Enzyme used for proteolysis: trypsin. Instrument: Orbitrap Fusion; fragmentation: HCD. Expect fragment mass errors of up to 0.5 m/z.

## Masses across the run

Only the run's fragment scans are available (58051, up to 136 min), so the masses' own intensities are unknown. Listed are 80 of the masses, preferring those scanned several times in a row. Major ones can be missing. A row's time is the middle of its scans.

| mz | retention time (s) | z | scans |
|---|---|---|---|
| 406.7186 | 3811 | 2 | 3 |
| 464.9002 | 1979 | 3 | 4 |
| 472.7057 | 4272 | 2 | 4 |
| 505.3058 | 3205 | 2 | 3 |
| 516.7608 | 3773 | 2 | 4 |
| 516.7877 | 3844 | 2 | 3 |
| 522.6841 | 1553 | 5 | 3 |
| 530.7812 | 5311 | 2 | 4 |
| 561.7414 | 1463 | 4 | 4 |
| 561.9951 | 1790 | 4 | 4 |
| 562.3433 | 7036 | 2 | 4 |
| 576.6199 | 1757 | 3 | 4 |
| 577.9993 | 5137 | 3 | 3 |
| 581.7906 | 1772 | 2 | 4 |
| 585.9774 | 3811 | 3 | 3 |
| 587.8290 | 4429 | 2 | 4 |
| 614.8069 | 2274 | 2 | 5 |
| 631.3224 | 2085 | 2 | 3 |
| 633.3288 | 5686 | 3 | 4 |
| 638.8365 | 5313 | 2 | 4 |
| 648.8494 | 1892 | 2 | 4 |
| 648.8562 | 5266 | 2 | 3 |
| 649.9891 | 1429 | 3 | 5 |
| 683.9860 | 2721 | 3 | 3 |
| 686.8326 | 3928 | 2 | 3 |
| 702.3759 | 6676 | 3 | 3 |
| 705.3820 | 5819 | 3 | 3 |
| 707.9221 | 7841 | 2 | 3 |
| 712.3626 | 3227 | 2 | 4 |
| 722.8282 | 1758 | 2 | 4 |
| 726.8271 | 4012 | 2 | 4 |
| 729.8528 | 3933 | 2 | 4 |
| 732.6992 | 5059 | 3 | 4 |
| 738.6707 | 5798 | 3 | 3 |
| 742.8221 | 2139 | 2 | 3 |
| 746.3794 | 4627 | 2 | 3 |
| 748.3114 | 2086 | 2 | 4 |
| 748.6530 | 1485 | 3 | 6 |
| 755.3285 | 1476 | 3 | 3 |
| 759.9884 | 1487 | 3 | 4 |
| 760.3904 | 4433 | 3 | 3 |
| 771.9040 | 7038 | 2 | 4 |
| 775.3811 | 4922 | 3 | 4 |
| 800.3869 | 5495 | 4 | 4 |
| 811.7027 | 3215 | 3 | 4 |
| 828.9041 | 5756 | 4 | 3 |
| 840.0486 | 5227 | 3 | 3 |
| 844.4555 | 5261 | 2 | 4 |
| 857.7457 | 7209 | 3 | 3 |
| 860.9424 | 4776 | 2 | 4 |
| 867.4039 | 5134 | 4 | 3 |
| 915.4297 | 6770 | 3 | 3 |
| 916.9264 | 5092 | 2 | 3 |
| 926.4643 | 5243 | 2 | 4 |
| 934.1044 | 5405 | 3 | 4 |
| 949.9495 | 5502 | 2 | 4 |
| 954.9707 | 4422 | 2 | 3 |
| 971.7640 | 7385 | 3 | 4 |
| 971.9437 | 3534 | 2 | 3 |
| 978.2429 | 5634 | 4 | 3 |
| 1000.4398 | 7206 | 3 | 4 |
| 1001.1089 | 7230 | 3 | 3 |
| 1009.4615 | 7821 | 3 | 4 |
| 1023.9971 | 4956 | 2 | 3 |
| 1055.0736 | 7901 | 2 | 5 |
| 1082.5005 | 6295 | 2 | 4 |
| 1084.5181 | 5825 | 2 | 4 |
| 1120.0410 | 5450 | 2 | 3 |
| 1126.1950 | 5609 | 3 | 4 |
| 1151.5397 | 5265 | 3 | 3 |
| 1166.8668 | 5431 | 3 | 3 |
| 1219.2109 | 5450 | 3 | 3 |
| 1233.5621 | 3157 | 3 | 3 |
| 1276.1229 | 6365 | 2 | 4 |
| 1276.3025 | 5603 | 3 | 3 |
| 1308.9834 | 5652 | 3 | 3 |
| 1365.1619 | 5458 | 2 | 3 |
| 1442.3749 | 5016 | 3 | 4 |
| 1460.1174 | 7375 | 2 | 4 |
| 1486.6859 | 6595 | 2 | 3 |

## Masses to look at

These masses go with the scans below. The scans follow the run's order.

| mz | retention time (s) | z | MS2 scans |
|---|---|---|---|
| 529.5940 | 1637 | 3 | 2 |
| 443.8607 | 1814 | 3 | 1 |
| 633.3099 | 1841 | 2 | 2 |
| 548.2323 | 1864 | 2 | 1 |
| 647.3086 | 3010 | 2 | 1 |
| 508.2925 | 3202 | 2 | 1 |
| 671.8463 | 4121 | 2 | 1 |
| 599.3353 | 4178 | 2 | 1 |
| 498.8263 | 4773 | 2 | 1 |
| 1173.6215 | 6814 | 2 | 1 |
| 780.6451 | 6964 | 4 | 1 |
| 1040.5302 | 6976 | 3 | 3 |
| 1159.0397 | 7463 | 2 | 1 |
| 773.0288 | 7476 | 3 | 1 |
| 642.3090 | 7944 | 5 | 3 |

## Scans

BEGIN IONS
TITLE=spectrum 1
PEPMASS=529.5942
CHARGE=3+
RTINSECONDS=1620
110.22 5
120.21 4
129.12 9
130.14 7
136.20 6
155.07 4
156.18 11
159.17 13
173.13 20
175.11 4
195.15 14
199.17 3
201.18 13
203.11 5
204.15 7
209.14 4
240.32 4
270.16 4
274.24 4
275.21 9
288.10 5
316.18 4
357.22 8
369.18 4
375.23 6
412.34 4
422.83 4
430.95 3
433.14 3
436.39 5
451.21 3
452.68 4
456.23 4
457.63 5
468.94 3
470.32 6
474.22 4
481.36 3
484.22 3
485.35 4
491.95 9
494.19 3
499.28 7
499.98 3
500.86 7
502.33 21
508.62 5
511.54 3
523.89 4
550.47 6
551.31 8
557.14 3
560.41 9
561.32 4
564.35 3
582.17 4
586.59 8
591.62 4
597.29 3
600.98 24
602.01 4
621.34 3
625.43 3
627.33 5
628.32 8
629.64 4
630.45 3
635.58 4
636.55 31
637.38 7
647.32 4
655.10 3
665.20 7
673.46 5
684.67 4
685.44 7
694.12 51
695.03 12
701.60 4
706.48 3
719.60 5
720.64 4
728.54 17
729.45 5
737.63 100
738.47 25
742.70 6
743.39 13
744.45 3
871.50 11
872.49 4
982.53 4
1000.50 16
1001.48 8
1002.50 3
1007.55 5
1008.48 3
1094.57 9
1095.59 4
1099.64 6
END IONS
Top hit: LSDATVEKDESHAGK - very strong, 99%
Labelled peaks:
- y2, 204.15
- y3, 275.21
- y4, 412.34
- y5, 499.28
- y6, 628.32
- y7, 743.39
- y8, 871.50
- y9, 1000.50
- y9^2, 500.86
- y10, 1099.64
- y11^2, 600.98
- y12^2, 636.55
- y13^2, 694.12
- y14^2, 737.63
- b2, 201.18
- b3, 316.18
- y1-H2O, 129.12
- y14-H2O^2, 728.54
- b4-H2O, 369.18
- b5-H2O, 470.32
- a2, 173.13
- y9-H2O^2 or y14^3, 491.95
- y7 M+1, 744.45
- y8 M+1, 872.49
- y9 M+1, 1001.48

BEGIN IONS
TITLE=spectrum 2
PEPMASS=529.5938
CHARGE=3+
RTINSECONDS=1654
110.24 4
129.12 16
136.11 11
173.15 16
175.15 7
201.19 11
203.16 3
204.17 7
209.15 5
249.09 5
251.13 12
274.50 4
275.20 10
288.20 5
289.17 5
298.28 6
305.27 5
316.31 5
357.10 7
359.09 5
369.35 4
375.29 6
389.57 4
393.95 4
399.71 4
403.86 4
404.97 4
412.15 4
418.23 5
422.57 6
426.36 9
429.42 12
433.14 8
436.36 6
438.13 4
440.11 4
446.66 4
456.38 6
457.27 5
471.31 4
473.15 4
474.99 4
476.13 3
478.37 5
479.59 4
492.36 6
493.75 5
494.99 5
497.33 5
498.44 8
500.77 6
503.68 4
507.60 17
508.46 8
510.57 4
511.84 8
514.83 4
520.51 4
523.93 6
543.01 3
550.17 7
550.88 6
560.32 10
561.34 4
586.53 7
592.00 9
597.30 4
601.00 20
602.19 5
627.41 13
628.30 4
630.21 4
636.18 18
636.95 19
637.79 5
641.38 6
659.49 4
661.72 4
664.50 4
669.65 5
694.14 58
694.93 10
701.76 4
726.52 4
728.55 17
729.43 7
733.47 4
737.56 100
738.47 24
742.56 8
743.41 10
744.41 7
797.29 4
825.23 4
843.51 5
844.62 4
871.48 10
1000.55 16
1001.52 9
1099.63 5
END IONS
Same precursor as scan 1. Shared peaks include scan 1's y8, y9, y9^2, y10, y11^2, y12^2, y13^2 and y14^2.
Top hit: LSDATVEKDESHAGK - very strong, 99%
Labelled peaks:
- y2, 204.17
- y3, 275.20
- y7, 743.41
- y8, 871.48
- y8^2, 436.36
- y9, 1000.55
- y9^2, 500.77
- y10, 1099.63
- y11^2, 601.00
- y12^2, 636.18
- y13^2, 694.14
- y14^2, 737.56
- b2, 201.19
- b3, 316.31
- y1-H2O, 129.12
- y11-H2O^2, 592.00
- y12-H2O^2, 627.41
- y14-H2O^2, 728.55
- a2, 173.15
- a3, 288.20
- y9 M+1, 1001.52

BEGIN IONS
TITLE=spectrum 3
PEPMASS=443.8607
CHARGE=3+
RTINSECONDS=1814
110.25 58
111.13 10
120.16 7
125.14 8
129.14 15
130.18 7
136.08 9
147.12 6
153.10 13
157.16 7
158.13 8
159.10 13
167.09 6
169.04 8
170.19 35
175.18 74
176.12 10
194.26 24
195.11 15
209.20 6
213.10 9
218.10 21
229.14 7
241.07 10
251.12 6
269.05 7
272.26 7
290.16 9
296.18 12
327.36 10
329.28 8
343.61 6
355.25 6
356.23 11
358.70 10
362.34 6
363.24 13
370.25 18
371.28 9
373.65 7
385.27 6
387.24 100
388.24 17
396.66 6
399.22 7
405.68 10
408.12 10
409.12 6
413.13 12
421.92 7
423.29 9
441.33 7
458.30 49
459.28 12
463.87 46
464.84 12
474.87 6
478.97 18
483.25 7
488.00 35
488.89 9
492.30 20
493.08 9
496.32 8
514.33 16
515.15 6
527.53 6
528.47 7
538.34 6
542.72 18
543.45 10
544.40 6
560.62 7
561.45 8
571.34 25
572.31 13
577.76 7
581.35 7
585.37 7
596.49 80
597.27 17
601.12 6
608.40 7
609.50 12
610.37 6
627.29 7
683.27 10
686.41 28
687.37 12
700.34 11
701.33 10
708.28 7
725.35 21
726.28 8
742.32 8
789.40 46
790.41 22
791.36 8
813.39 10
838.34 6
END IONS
Top hit: NMTGHCDIAPDR - strong, 90%
Labelled peaks:
- y1, 175.18
- y2, 290.16
- y3, 387.24
- y3^2, 194.26
- y4, 458.30
- y5, 571.34
- y6, 686.41
- y7, 789.40
- y8^2, 463.87
- y9^2, 492.30
- y10^2, 542.72
- y11^2, 608.40
- y1-H2O, 157.16
- y1-NH3, 158.13
- y3-NH3, 370.25
- b2-NH3, 229.14
- b6-NH3, 627.29
- b7-NH3, 742.32
- a2, 218.10
- Imm-H, 110.25
- y3 M+1, 388.24
- y4 M+1, 459.28
- y6 M+1, 687.37
- y7 M+1, 790.41

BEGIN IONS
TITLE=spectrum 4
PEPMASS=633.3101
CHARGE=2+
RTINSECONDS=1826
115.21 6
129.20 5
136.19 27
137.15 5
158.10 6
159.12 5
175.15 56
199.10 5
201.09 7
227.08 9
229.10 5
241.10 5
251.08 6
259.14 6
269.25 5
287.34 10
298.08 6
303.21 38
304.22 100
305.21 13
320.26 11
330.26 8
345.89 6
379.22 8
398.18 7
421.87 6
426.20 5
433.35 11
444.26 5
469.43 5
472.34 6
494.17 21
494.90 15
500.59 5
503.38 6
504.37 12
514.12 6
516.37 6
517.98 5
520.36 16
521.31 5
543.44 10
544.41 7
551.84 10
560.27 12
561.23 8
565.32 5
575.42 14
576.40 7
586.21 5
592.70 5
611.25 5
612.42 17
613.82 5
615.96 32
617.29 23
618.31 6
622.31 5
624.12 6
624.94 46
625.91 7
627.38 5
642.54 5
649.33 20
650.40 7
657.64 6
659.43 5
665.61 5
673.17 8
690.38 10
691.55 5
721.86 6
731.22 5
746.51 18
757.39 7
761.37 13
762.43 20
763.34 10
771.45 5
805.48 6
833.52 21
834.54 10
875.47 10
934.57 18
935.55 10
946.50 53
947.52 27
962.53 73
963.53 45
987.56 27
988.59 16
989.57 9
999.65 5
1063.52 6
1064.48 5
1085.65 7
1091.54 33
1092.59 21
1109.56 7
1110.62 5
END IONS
Top hit: YRAEELAEER - very strong, 99%
Labelled peaks:
- y1, 175.15
- y2, 304.22
- y3, 433.35
- y4, 504.37
- y5, 617.29
- y6, 746.51
- y7, 875.47
- y8, 946.50
- y9^2, 551.84
- b2, 320.26
- b4, 520.36
- b5, 649.33
- b6, 762.43
- b7, 833.52
- b8, 962.53
- b9, 1091.54
- y1-NH3, 158.10
- y9-NH3, 1085.65
- b2-NH3, 303.21
- b4-NH3, 503.38
- a7, 805.48
- a9, 1063.52
- b4 M+1, 521.31
- y5 M+1, 618.31
- b5 M+1, 650.40
- b6 M+1, 763.34
- b7 M+1, 834.54
- y8 M+1, 947.52
- b8 M+1, 963.53
- b9 M+1, 1092.59

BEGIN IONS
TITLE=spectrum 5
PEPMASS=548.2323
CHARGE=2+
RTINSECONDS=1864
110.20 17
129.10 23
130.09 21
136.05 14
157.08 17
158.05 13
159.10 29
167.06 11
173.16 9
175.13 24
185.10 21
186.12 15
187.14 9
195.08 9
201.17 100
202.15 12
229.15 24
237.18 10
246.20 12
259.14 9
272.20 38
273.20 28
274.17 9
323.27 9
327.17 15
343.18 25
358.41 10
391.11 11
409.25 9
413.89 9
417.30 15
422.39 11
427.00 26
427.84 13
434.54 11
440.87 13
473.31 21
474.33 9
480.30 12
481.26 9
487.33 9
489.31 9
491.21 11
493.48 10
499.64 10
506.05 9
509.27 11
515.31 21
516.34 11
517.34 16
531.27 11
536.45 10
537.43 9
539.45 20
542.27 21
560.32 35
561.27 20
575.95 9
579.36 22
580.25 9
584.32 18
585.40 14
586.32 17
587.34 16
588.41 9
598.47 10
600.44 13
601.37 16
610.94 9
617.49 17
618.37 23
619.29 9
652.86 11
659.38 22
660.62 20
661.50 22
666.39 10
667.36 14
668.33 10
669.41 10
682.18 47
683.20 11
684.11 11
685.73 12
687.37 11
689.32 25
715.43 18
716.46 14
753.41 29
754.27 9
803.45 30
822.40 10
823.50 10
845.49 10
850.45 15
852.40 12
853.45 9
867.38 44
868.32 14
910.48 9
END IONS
Top hit: DINACGEM[+15.9949]AR - strong, 90%
Labelled peaks:
- y1, 175.13
- y2, 246.20
- y5, 579.36
- y6, 682.18
- y7, 753.41
- y8, 867.38
- b2, 229.15
- b3, 343.18
- a2, 201.17
- precursor-H2O^2, 539.45
- y5 M+1, 580.25
- y6 M+1, 683.20
- y7 M+1, 754.27
- y8 M+1, 868.32

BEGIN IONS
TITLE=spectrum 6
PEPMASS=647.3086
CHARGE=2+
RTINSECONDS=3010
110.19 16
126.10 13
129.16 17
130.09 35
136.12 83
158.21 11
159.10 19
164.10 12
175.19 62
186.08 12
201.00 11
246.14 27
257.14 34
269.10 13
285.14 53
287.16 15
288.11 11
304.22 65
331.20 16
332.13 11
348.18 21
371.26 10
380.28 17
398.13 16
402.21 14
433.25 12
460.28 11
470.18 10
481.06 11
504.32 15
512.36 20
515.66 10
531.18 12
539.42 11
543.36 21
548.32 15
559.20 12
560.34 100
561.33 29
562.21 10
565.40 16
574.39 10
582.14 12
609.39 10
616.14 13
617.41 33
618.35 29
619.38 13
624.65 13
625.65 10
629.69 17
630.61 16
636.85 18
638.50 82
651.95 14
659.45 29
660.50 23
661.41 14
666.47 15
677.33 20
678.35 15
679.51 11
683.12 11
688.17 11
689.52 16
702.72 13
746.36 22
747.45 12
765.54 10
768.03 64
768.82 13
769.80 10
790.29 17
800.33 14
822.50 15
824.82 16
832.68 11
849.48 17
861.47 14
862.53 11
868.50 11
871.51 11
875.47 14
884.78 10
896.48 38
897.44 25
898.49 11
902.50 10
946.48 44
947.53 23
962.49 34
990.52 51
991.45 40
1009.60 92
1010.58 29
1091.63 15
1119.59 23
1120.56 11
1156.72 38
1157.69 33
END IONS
Relative to scan 4, the neutral mass is about 28.00 Da heavier. Recurring here: scan 4's y1, y2, y3, y4, y5, y6, y7 and y8. Moved by the same mass: scan 4's b2 to 348.18, b4 to 548.32, b5 to 677.33, b7 to 861.47, b8 to 990.52.
Top hit: (+27.99)-YRAEELAEER - weak, 55%
Labelled peaks:
- y1, 175.19
- y2, 304.22
- y3, 433.25
- y4, 504.32
- y5, 617.41
- y6, 746.36
- y7, 875.47
- y8, 946.48
- b2, 348.18
- b4, 548.32
- b5, 677.33
- b7, 861.47
- b8, 990.52
- b9, 1119.59
- b9^2, 560.34
- y2-NH3, 287.16
- b2-NH3, 331.20
- b3-NH3, 402.21
- a1, 164.10
- precursor-H2O^2, 638.50
- Imm-Y, 136.12
- y6 M+1, 747.45
- y8 M+1, 947.53
- b8 M+1, 991.45
- b9 M+1, 1120.56

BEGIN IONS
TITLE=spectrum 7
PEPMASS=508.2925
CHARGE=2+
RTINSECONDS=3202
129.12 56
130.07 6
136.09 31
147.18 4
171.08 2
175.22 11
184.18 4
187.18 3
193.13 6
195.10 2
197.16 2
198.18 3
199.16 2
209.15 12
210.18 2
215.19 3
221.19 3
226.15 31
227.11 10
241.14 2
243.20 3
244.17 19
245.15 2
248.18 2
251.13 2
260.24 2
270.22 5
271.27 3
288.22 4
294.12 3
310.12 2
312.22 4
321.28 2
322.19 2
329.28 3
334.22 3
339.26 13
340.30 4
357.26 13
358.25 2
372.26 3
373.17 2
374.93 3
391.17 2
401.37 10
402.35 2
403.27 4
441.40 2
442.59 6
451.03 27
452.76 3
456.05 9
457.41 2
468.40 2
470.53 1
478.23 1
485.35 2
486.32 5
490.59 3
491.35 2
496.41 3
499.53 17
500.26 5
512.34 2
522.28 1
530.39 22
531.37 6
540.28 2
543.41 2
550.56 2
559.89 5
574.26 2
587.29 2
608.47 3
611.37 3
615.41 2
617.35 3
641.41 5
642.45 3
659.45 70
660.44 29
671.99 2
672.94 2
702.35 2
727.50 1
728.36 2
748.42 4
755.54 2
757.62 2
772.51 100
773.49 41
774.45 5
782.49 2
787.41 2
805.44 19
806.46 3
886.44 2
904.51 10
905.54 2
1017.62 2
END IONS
Top hit: LDKETGKPK - very strong, 98%
Labelled peaks:
- y1, 147.18
- y2, 244.17
- y3, 372.26
- y4^2, 215.19
- y5, 530.39
- y6, 659.45
- b3, 357.26
- b4, 486.32
- b7, 772.51
- y1-H2O, 129.12
- y2-H2O, 226.15
- y6-H2O, 641.41
- b3-H2O, 339.26
- b7-NH3, 755.54
- a3, 329.28
- precursor-H2O^2, 499.53
- b3 M+1, 358.25
- y5 M+1, 531.37
- y6 M+1, 660.44
- b7 M+1, 773.49

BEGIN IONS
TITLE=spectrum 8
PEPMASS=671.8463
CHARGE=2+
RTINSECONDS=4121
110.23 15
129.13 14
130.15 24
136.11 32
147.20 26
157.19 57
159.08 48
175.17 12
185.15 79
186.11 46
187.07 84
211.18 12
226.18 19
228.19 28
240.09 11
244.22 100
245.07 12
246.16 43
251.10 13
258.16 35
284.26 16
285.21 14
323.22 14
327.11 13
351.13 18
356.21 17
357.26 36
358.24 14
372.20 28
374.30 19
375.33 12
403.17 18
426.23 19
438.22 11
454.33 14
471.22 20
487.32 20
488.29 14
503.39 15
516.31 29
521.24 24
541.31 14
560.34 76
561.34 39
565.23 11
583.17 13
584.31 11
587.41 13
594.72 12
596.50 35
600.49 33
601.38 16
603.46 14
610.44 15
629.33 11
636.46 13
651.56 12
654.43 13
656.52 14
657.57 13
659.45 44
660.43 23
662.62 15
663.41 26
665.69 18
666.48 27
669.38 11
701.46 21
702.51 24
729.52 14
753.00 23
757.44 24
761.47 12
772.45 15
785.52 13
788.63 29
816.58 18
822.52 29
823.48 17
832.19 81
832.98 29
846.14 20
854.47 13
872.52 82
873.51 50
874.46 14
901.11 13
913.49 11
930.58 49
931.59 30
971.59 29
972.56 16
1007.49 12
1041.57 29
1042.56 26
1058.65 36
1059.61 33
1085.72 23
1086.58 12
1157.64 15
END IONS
Top hit: DAANVDTDAIIPK - very strong, 99%
Labelled peaks:
- y1, 147.20
- y2, 244.22
- y3, 357.26
- y5, 541.31
- y6, 656.52
- y7, 757.44
- y8, 872.52
- y9, 971.59
- y10, 1085.72
- b2, 187.07
- b3, 258.16
- b4, 372.20
- b5, 471.22
- y1-H2O, 129.13
- y1-NH3, 130.15
- y2-H2O, 226.18
- y8-H2O, 854.47
- b3-H2O, 240.09
- b5-NH3, 454.33
- b7-H2O, 669.38
- a2, 159.08
- y8 M+1, 873.51
- y9 M+1, 972.56
- y10 M+1, 1086.58

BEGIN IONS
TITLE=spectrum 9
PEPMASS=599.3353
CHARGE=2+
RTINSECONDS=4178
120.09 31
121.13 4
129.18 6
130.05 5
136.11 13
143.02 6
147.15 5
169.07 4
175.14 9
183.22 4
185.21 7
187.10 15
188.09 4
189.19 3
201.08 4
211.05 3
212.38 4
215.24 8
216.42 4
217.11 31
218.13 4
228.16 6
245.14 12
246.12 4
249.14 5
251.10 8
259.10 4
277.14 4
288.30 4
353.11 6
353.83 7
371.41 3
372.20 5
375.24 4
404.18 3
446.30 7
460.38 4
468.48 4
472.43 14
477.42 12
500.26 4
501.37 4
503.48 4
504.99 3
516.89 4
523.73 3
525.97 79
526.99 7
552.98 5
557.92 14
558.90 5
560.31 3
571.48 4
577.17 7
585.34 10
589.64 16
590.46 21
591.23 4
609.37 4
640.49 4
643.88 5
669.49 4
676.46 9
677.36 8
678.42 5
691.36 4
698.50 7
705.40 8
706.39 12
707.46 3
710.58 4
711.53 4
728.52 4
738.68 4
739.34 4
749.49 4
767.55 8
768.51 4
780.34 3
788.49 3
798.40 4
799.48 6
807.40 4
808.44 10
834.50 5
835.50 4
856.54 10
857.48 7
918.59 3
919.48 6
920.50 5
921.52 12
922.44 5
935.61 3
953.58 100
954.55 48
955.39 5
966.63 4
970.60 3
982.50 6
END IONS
Top hit: FPPGTILPAER - very strong, 99%
Labelled peaks:
- y1, 175.14
- y3, 375.24
- y5, 585.34
- y7, 799.48
- y8, 856.54
- y9, 953.58
- y9^2, 477.42
- y10^2, 525.97
- b2, 245.14
- b5, 500.26
- y9-H2O, 935.61
- a2, 217.11
- precursor-H2O^2, 590.46
- y9 M+1, 954.55

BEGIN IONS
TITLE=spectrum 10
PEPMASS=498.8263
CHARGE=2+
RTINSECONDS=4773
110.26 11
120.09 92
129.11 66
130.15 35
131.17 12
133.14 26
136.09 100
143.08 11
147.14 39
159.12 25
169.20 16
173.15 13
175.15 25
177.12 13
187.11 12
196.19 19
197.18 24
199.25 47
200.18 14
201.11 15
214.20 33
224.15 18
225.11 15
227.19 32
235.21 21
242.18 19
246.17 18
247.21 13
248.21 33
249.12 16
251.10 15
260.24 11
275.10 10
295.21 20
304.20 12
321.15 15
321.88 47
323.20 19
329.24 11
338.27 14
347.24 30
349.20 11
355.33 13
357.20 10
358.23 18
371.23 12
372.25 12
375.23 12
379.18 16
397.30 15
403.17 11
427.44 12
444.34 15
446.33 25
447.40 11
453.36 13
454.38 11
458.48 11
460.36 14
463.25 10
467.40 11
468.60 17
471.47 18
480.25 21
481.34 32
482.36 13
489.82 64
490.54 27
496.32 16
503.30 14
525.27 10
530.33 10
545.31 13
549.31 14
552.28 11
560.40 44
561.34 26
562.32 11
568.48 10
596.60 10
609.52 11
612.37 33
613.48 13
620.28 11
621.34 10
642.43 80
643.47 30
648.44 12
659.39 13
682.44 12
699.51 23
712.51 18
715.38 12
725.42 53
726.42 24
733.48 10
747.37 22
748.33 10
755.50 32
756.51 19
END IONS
Top hit: QLLPVSLVK - very strong, 99%
Labelled peaks:
- y1, 147.14
- y2, 246.17
- y4, 446.33
- y5, 545.31
- y6, 642.43
- y6^2, 321.88
- y7, 755.50
- b2, 242.18
- b3, 355.33
- y1-H2O, 129.11
- b2-H2O, 224.15
- b3-NH3, 338.27
- b7-H2O, 733.48
- a2, 214.20
- precursor-H2O^2, 489.82
- y6 M+1, 643.47
- y7 M+1, 756.51

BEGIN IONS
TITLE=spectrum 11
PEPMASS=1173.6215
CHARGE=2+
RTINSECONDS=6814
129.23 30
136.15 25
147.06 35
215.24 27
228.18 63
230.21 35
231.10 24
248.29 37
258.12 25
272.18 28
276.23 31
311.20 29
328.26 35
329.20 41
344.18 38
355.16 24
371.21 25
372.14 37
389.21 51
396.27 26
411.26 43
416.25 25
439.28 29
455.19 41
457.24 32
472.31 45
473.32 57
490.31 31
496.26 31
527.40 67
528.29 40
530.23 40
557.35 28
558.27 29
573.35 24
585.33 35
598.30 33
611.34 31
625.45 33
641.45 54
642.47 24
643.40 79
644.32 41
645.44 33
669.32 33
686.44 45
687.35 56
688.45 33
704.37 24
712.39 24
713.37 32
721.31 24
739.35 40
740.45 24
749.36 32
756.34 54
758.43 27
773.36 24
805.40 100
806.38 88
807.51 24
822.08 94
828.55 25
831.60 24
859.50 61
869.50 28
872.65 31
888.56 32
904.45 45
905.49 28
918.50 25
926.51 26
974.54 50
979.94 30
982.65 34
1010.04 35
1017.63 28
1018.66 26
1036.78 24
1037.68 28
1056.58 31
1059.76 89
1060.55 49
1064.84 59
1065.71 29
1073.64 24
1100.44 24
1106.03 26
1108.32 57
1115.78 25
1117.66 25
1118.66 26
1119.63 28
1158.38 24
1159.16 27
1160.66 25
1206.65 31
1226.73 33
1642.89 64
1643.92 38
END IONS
Top hit: QFLTLTPAGEQSVDFANPLAVK - very strong, 99%
Labelled peaks:
- y1, 147.06
- y5, 527.40
- y6, 641.45
- y7, 712.39
- y8, 859.50
- y9, 974.54
- y10, 1073.64
- y11, 1160.66
- y16, 1642.89
- y16^2, 822.08
- b2, 276.23
- b3, 389.21
- b4, 490.31
- b6, 704.37
- y1-H2O, 129.23
- y2-H2O, 228.18
- b2-H2O, 258.12
- b3-H2O, 371.21
- b4-H2O, 472.31
- b5-H2O, 585.33
- b6-H2O, 686.44
- b6-NH3, 687.35
- a2, 248.29
- y15^2 or a7, 773.36
- y17^2 or b8, 872.65
- y6 M+1, 642.47
- y16 M+1, 1643.92

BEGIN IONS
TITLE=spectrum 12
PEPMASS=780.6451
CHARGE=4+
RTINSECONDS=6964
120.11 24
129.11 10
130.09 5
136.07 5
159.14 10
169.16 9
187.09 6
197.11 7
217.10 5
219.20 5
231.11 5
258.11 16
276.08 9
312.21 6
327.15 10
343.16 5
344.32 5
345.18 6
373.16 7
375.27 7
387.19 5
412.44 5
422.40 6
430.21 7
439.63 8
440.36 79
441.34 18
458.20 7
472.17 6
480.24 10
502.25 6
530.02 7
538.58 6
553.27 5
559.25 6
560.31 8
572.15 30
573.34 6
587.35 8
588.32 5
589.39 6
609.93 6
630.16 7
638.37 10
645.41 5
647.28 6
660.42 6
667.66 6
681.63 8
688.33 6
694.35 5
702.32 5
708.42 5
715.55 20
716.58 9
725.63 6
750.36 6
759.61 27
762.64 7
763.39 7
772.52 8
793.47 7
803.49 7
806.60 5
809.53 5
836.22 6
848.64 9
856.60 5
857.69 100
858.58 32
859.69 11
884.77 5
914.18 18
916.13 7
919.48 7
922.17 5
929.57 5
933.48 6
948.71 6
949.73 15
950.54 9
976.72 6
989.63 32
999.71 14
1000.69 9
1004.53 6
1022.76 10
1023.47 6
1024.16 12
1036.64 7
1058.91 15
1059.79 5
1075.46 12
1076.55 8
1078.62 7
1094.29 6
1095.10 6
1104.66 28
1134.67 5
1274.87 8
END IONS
Top hit: GSMVGPFQEAAFALPVSGMDKPVFTDPPVK - very strong, 99%
Labelled peaks:
- y3, 343.16
- y4, 440.36
- y7, 803.49
- y9, 999.71
- y14^2, 759.61
- y16^2, 857.69
- y16^3, 572.15
- y17^2, 914.18
- y18^2, 949.73
- y20^2, 1058.91
- y21^2, 1094.29
- b3, 276.08
- b4, 375.27
- b9, 933.48
- b10, 1004.53
- b11, 1075.46
- y1-H2O, 129.11
- y6-H2O, 638.37
- y16-H2O^2, 848.64
- b3-H2O, 258.11
- Imm-F, 120.11
- y4 M+1, 441.34
- y9 M+1, 1000.69
- b11 M+1, 1076.55

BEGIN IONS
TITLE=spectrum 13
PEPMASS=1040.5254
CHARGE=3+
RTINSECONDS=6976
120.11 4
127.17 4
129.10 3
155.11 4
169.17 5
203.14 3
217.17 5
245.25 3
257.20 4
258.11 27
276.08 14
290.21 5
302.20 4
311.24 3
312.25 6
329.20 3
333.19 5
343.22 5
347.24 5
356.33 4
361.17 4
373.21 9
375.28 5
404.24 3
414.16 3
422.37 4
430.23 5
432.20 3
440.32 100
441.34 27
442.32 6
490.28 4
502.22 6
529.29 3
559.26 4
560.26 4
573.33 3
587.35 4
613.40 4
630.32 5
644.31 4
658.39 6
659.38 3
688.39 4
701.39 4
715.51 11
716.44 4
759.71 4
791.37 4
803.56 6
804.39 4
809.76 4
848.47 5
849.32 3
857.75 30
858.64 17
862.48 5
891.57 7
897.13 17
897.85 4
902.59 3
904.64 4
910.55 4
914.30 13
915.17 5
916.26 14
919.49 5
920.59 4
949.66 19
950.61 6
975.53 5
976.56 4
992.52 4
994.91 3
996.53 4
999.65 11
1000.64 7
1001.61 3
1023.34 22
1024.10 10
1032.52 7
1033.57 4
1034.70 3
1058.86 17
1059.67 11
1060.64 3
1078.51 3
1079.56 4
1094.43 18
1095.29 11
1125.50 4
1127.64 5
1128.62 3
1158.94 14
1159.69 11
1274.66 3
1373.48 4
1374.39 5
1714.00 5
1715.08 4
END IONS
Same neutral mass as scan 12, in a different charge state and at about the same time. The peaks in common include that scan's y4, y7, y9, y16^2, y17^2, y18^2, y20^2 and y21^2.
Top hit: GSMVGPFQEAAFALPVSGMDKPVFTDPPVK - very strong, 99%
Labelled peaks:
- y3, 343.22
- y4, 440.32
- y7, 803.56
- y8, 902.59
- y9, 999.65
- y10, 1127.64
- y16, 1714.00
- y16^2, 857.75
- y17^2, 914.30
- y18^2, 949.66
- y19^2, 1023.34
- y20^2, 1058.86
- y21^2, 1094.43
- y25^3, 897.13
- b3, 276.08
- b4, 375.28
- b5, 432.20
- b6, 529.29
- y4-H2O, 422.37
- b2-H2O, 127.17
- b3-H2O, 258.11
- b7-H2O, 658.39
- y26^3 or b9-NH3, 916.26
- y22^2 or b23^2, 1158.94
- Imm-F, 120.11
- y4 M+1, 441.34
- b7-H2O M+1, 659.38
- y9 M+1, 1000.64
- y10 M+1, 1128.62
- y16 M+1, 1715.08

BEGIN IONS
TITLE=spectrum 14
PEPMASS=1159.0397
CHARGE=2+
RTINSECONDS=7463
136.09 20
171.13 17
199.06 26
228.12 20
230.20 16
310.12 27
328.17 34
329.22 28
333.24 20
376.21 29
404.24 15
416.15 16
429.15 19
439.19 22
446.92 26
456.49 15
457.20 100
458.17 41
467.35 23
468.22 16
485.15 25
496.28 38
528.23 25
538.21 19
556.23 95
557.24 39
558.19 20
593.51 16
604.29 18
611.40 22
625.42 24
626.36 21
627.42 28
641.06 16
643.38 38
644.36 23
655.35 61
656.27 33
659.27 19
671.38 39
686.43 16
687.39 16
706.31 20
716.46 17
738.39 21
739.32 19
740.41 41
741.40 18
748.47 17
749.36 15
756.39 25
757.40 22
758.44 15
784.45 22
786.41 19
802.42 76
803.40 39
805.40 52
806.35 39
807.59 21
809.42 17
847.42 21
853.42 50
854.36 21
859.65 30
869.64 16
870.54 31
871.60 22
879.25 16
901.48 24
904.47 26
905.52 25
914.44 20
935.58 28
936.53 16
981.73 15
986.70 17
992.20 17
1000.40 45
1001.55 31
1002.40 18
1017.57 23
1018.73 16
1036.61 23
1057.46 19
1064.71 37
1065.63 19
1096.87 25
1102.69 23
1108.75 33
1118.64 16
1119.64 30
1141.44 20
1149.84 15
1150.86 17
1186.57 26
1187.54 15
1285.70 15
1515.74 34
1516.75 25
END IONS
Top hit: LHNMEDLFGEVMVPTEEVVE - very strong, 99%
Labelled peaks:
- y5, 604.29
- y7, 802.42
- y8, 901.48
- y19^2, 1102.69
- b4, 496.28
- b5, 625.42
- b6, 740.41
- b7, 853.42
- b8, 1000.40
- b9, 1057.46
- b10, 1186.57
- b11, 1285.70
- b11^2, 643.38
- b13, 1515.74
- y3-H2O, 328.17
- y6-H2O, 687.39
- y7-H2O, 784.45
- b6 M+1, 741.40
- y7 M+1, 803.40
- b7 M+1, 854.36
- b8 M+1, 1001.55
- b10 M+1, 1187.54
- b13 M+1, 1516.75

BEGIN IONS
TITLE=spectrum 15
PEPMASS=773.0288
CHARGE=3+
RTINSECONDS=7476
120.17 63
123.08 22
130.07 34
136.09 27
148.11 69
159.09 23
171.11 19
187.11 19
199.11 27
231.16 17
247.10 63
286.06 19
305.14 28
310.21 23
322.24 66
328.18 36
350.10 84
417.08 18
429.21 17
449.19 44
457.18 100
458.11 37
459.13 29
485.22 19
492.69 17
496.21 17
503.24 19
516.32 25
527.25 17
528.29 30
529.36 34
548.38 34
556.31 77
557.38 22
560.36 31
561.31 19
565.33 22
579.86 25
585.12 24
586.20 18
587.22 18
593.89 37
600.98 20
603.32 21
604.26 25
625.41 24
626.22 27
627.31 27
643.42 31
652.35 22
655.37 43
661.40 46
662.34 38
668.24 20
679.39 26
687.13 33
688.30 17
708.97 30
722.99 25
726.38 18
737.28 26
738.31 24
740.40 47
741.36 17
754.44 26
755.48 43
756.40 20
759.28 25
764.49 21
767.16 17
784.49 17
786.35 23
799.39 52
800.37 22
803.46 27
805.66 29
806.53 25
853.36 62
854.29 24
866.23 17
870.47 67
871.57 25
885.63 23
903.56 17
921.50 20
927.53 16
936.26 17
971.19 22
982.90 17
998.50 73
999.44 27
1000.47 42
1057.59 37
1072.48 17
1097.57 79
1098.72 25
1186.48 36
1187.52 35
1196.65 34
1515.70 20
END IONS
Same neutral mass as scan 14, in a different charge state and at about the same time. Shared peaks include that scan's b6, b7, b8, b9, b10, b11^2, b13 and y5.
Top hit: LHNMEDLFGEVMVPTEEVVE - very strong, 99%
Labelled peaks:
- y1, 148.11
- y2, 247.10
- y5, 604.26
- b4, 496.21
- b5, 625.41
- b6, 740.40
- b7, 853.36
- b8, 1000.47
- b9, 1057.59
- b9^2, 529.36
- b10, 1186.48
- b10^2, 593.89
- b11^2, 643.42
- b12^2, 708.97
- b13, 1515.70
- precursor-H2O^3, 767.16
- Imm-F, 120.17
- b6 M+1, 741.36
- b7 M+1, 854.29

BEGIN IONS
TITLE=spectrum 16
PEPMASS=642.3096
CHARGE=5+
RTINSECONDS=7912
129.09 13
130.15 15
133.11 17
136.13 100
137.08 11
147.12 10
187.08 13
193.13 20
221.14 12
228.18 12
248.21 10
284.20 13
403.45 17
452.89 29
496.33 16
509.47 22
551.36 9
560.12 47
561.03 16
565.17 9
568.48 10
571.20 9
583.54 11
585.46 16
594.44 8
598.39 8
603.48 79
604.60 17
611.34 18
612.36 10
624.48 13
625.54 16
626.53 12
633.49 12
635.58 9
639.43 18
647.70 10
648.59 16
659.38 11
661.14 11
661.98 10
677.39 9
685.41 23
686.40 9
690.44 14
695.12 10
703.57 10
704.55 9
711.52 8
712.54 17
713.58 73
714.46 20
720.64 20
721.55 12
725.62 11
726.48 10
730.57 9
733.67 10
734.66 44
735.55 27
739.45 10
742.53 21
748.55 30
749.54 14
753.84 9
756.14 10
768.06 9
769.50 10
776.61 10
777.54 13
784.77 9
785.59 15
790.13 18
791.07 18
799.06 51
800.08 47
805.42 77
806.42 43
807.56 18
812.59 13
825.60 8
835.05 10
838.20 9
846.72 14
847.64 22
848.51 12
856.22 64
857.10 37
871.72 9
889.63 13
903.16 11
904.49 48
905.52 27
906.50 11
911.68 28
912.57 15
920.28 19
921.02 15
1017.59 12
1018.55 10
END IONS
Top hit: unknown

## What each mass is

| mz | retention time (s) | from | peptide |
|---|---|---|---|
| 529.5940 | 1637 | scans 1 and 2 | LSDATVEKDESHAGK |
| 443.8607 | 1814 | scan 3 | NMTGHCDIAPDR |
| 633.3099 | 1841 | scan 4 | YRAEELAEER |
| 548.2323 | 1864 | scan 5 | DINACGEM[+15.9949]AR |
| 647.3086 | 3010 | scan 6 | (+27.99)-YRAEELAEER (uncertain) |
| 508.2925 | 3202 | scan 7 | LDKETGKPK |
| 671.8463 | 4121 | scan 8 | DAANVDTDAIIPK |
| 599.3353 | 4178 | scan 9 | FPPGTILPAER |
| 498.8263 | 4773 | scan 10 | QLLPVSLVK |
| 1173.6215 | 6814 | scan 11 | QFLTLTPAGEQSVDFANPLAVK |
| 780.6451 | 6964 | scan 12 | GSMVGPFQEAAFALPVSGMDKPVFTDPPVK |
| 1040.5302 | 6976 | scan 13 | GSMVGPFQEAAFALPVSGMDKPVFTDPPVK |
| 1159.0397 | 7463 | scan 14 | LHNMEDLFGEVMVPTEEVVE |
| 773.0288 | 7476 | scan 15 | LHNMEDLFGEVMVPTEEVVE |
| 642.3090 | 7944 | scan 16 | unlabelled |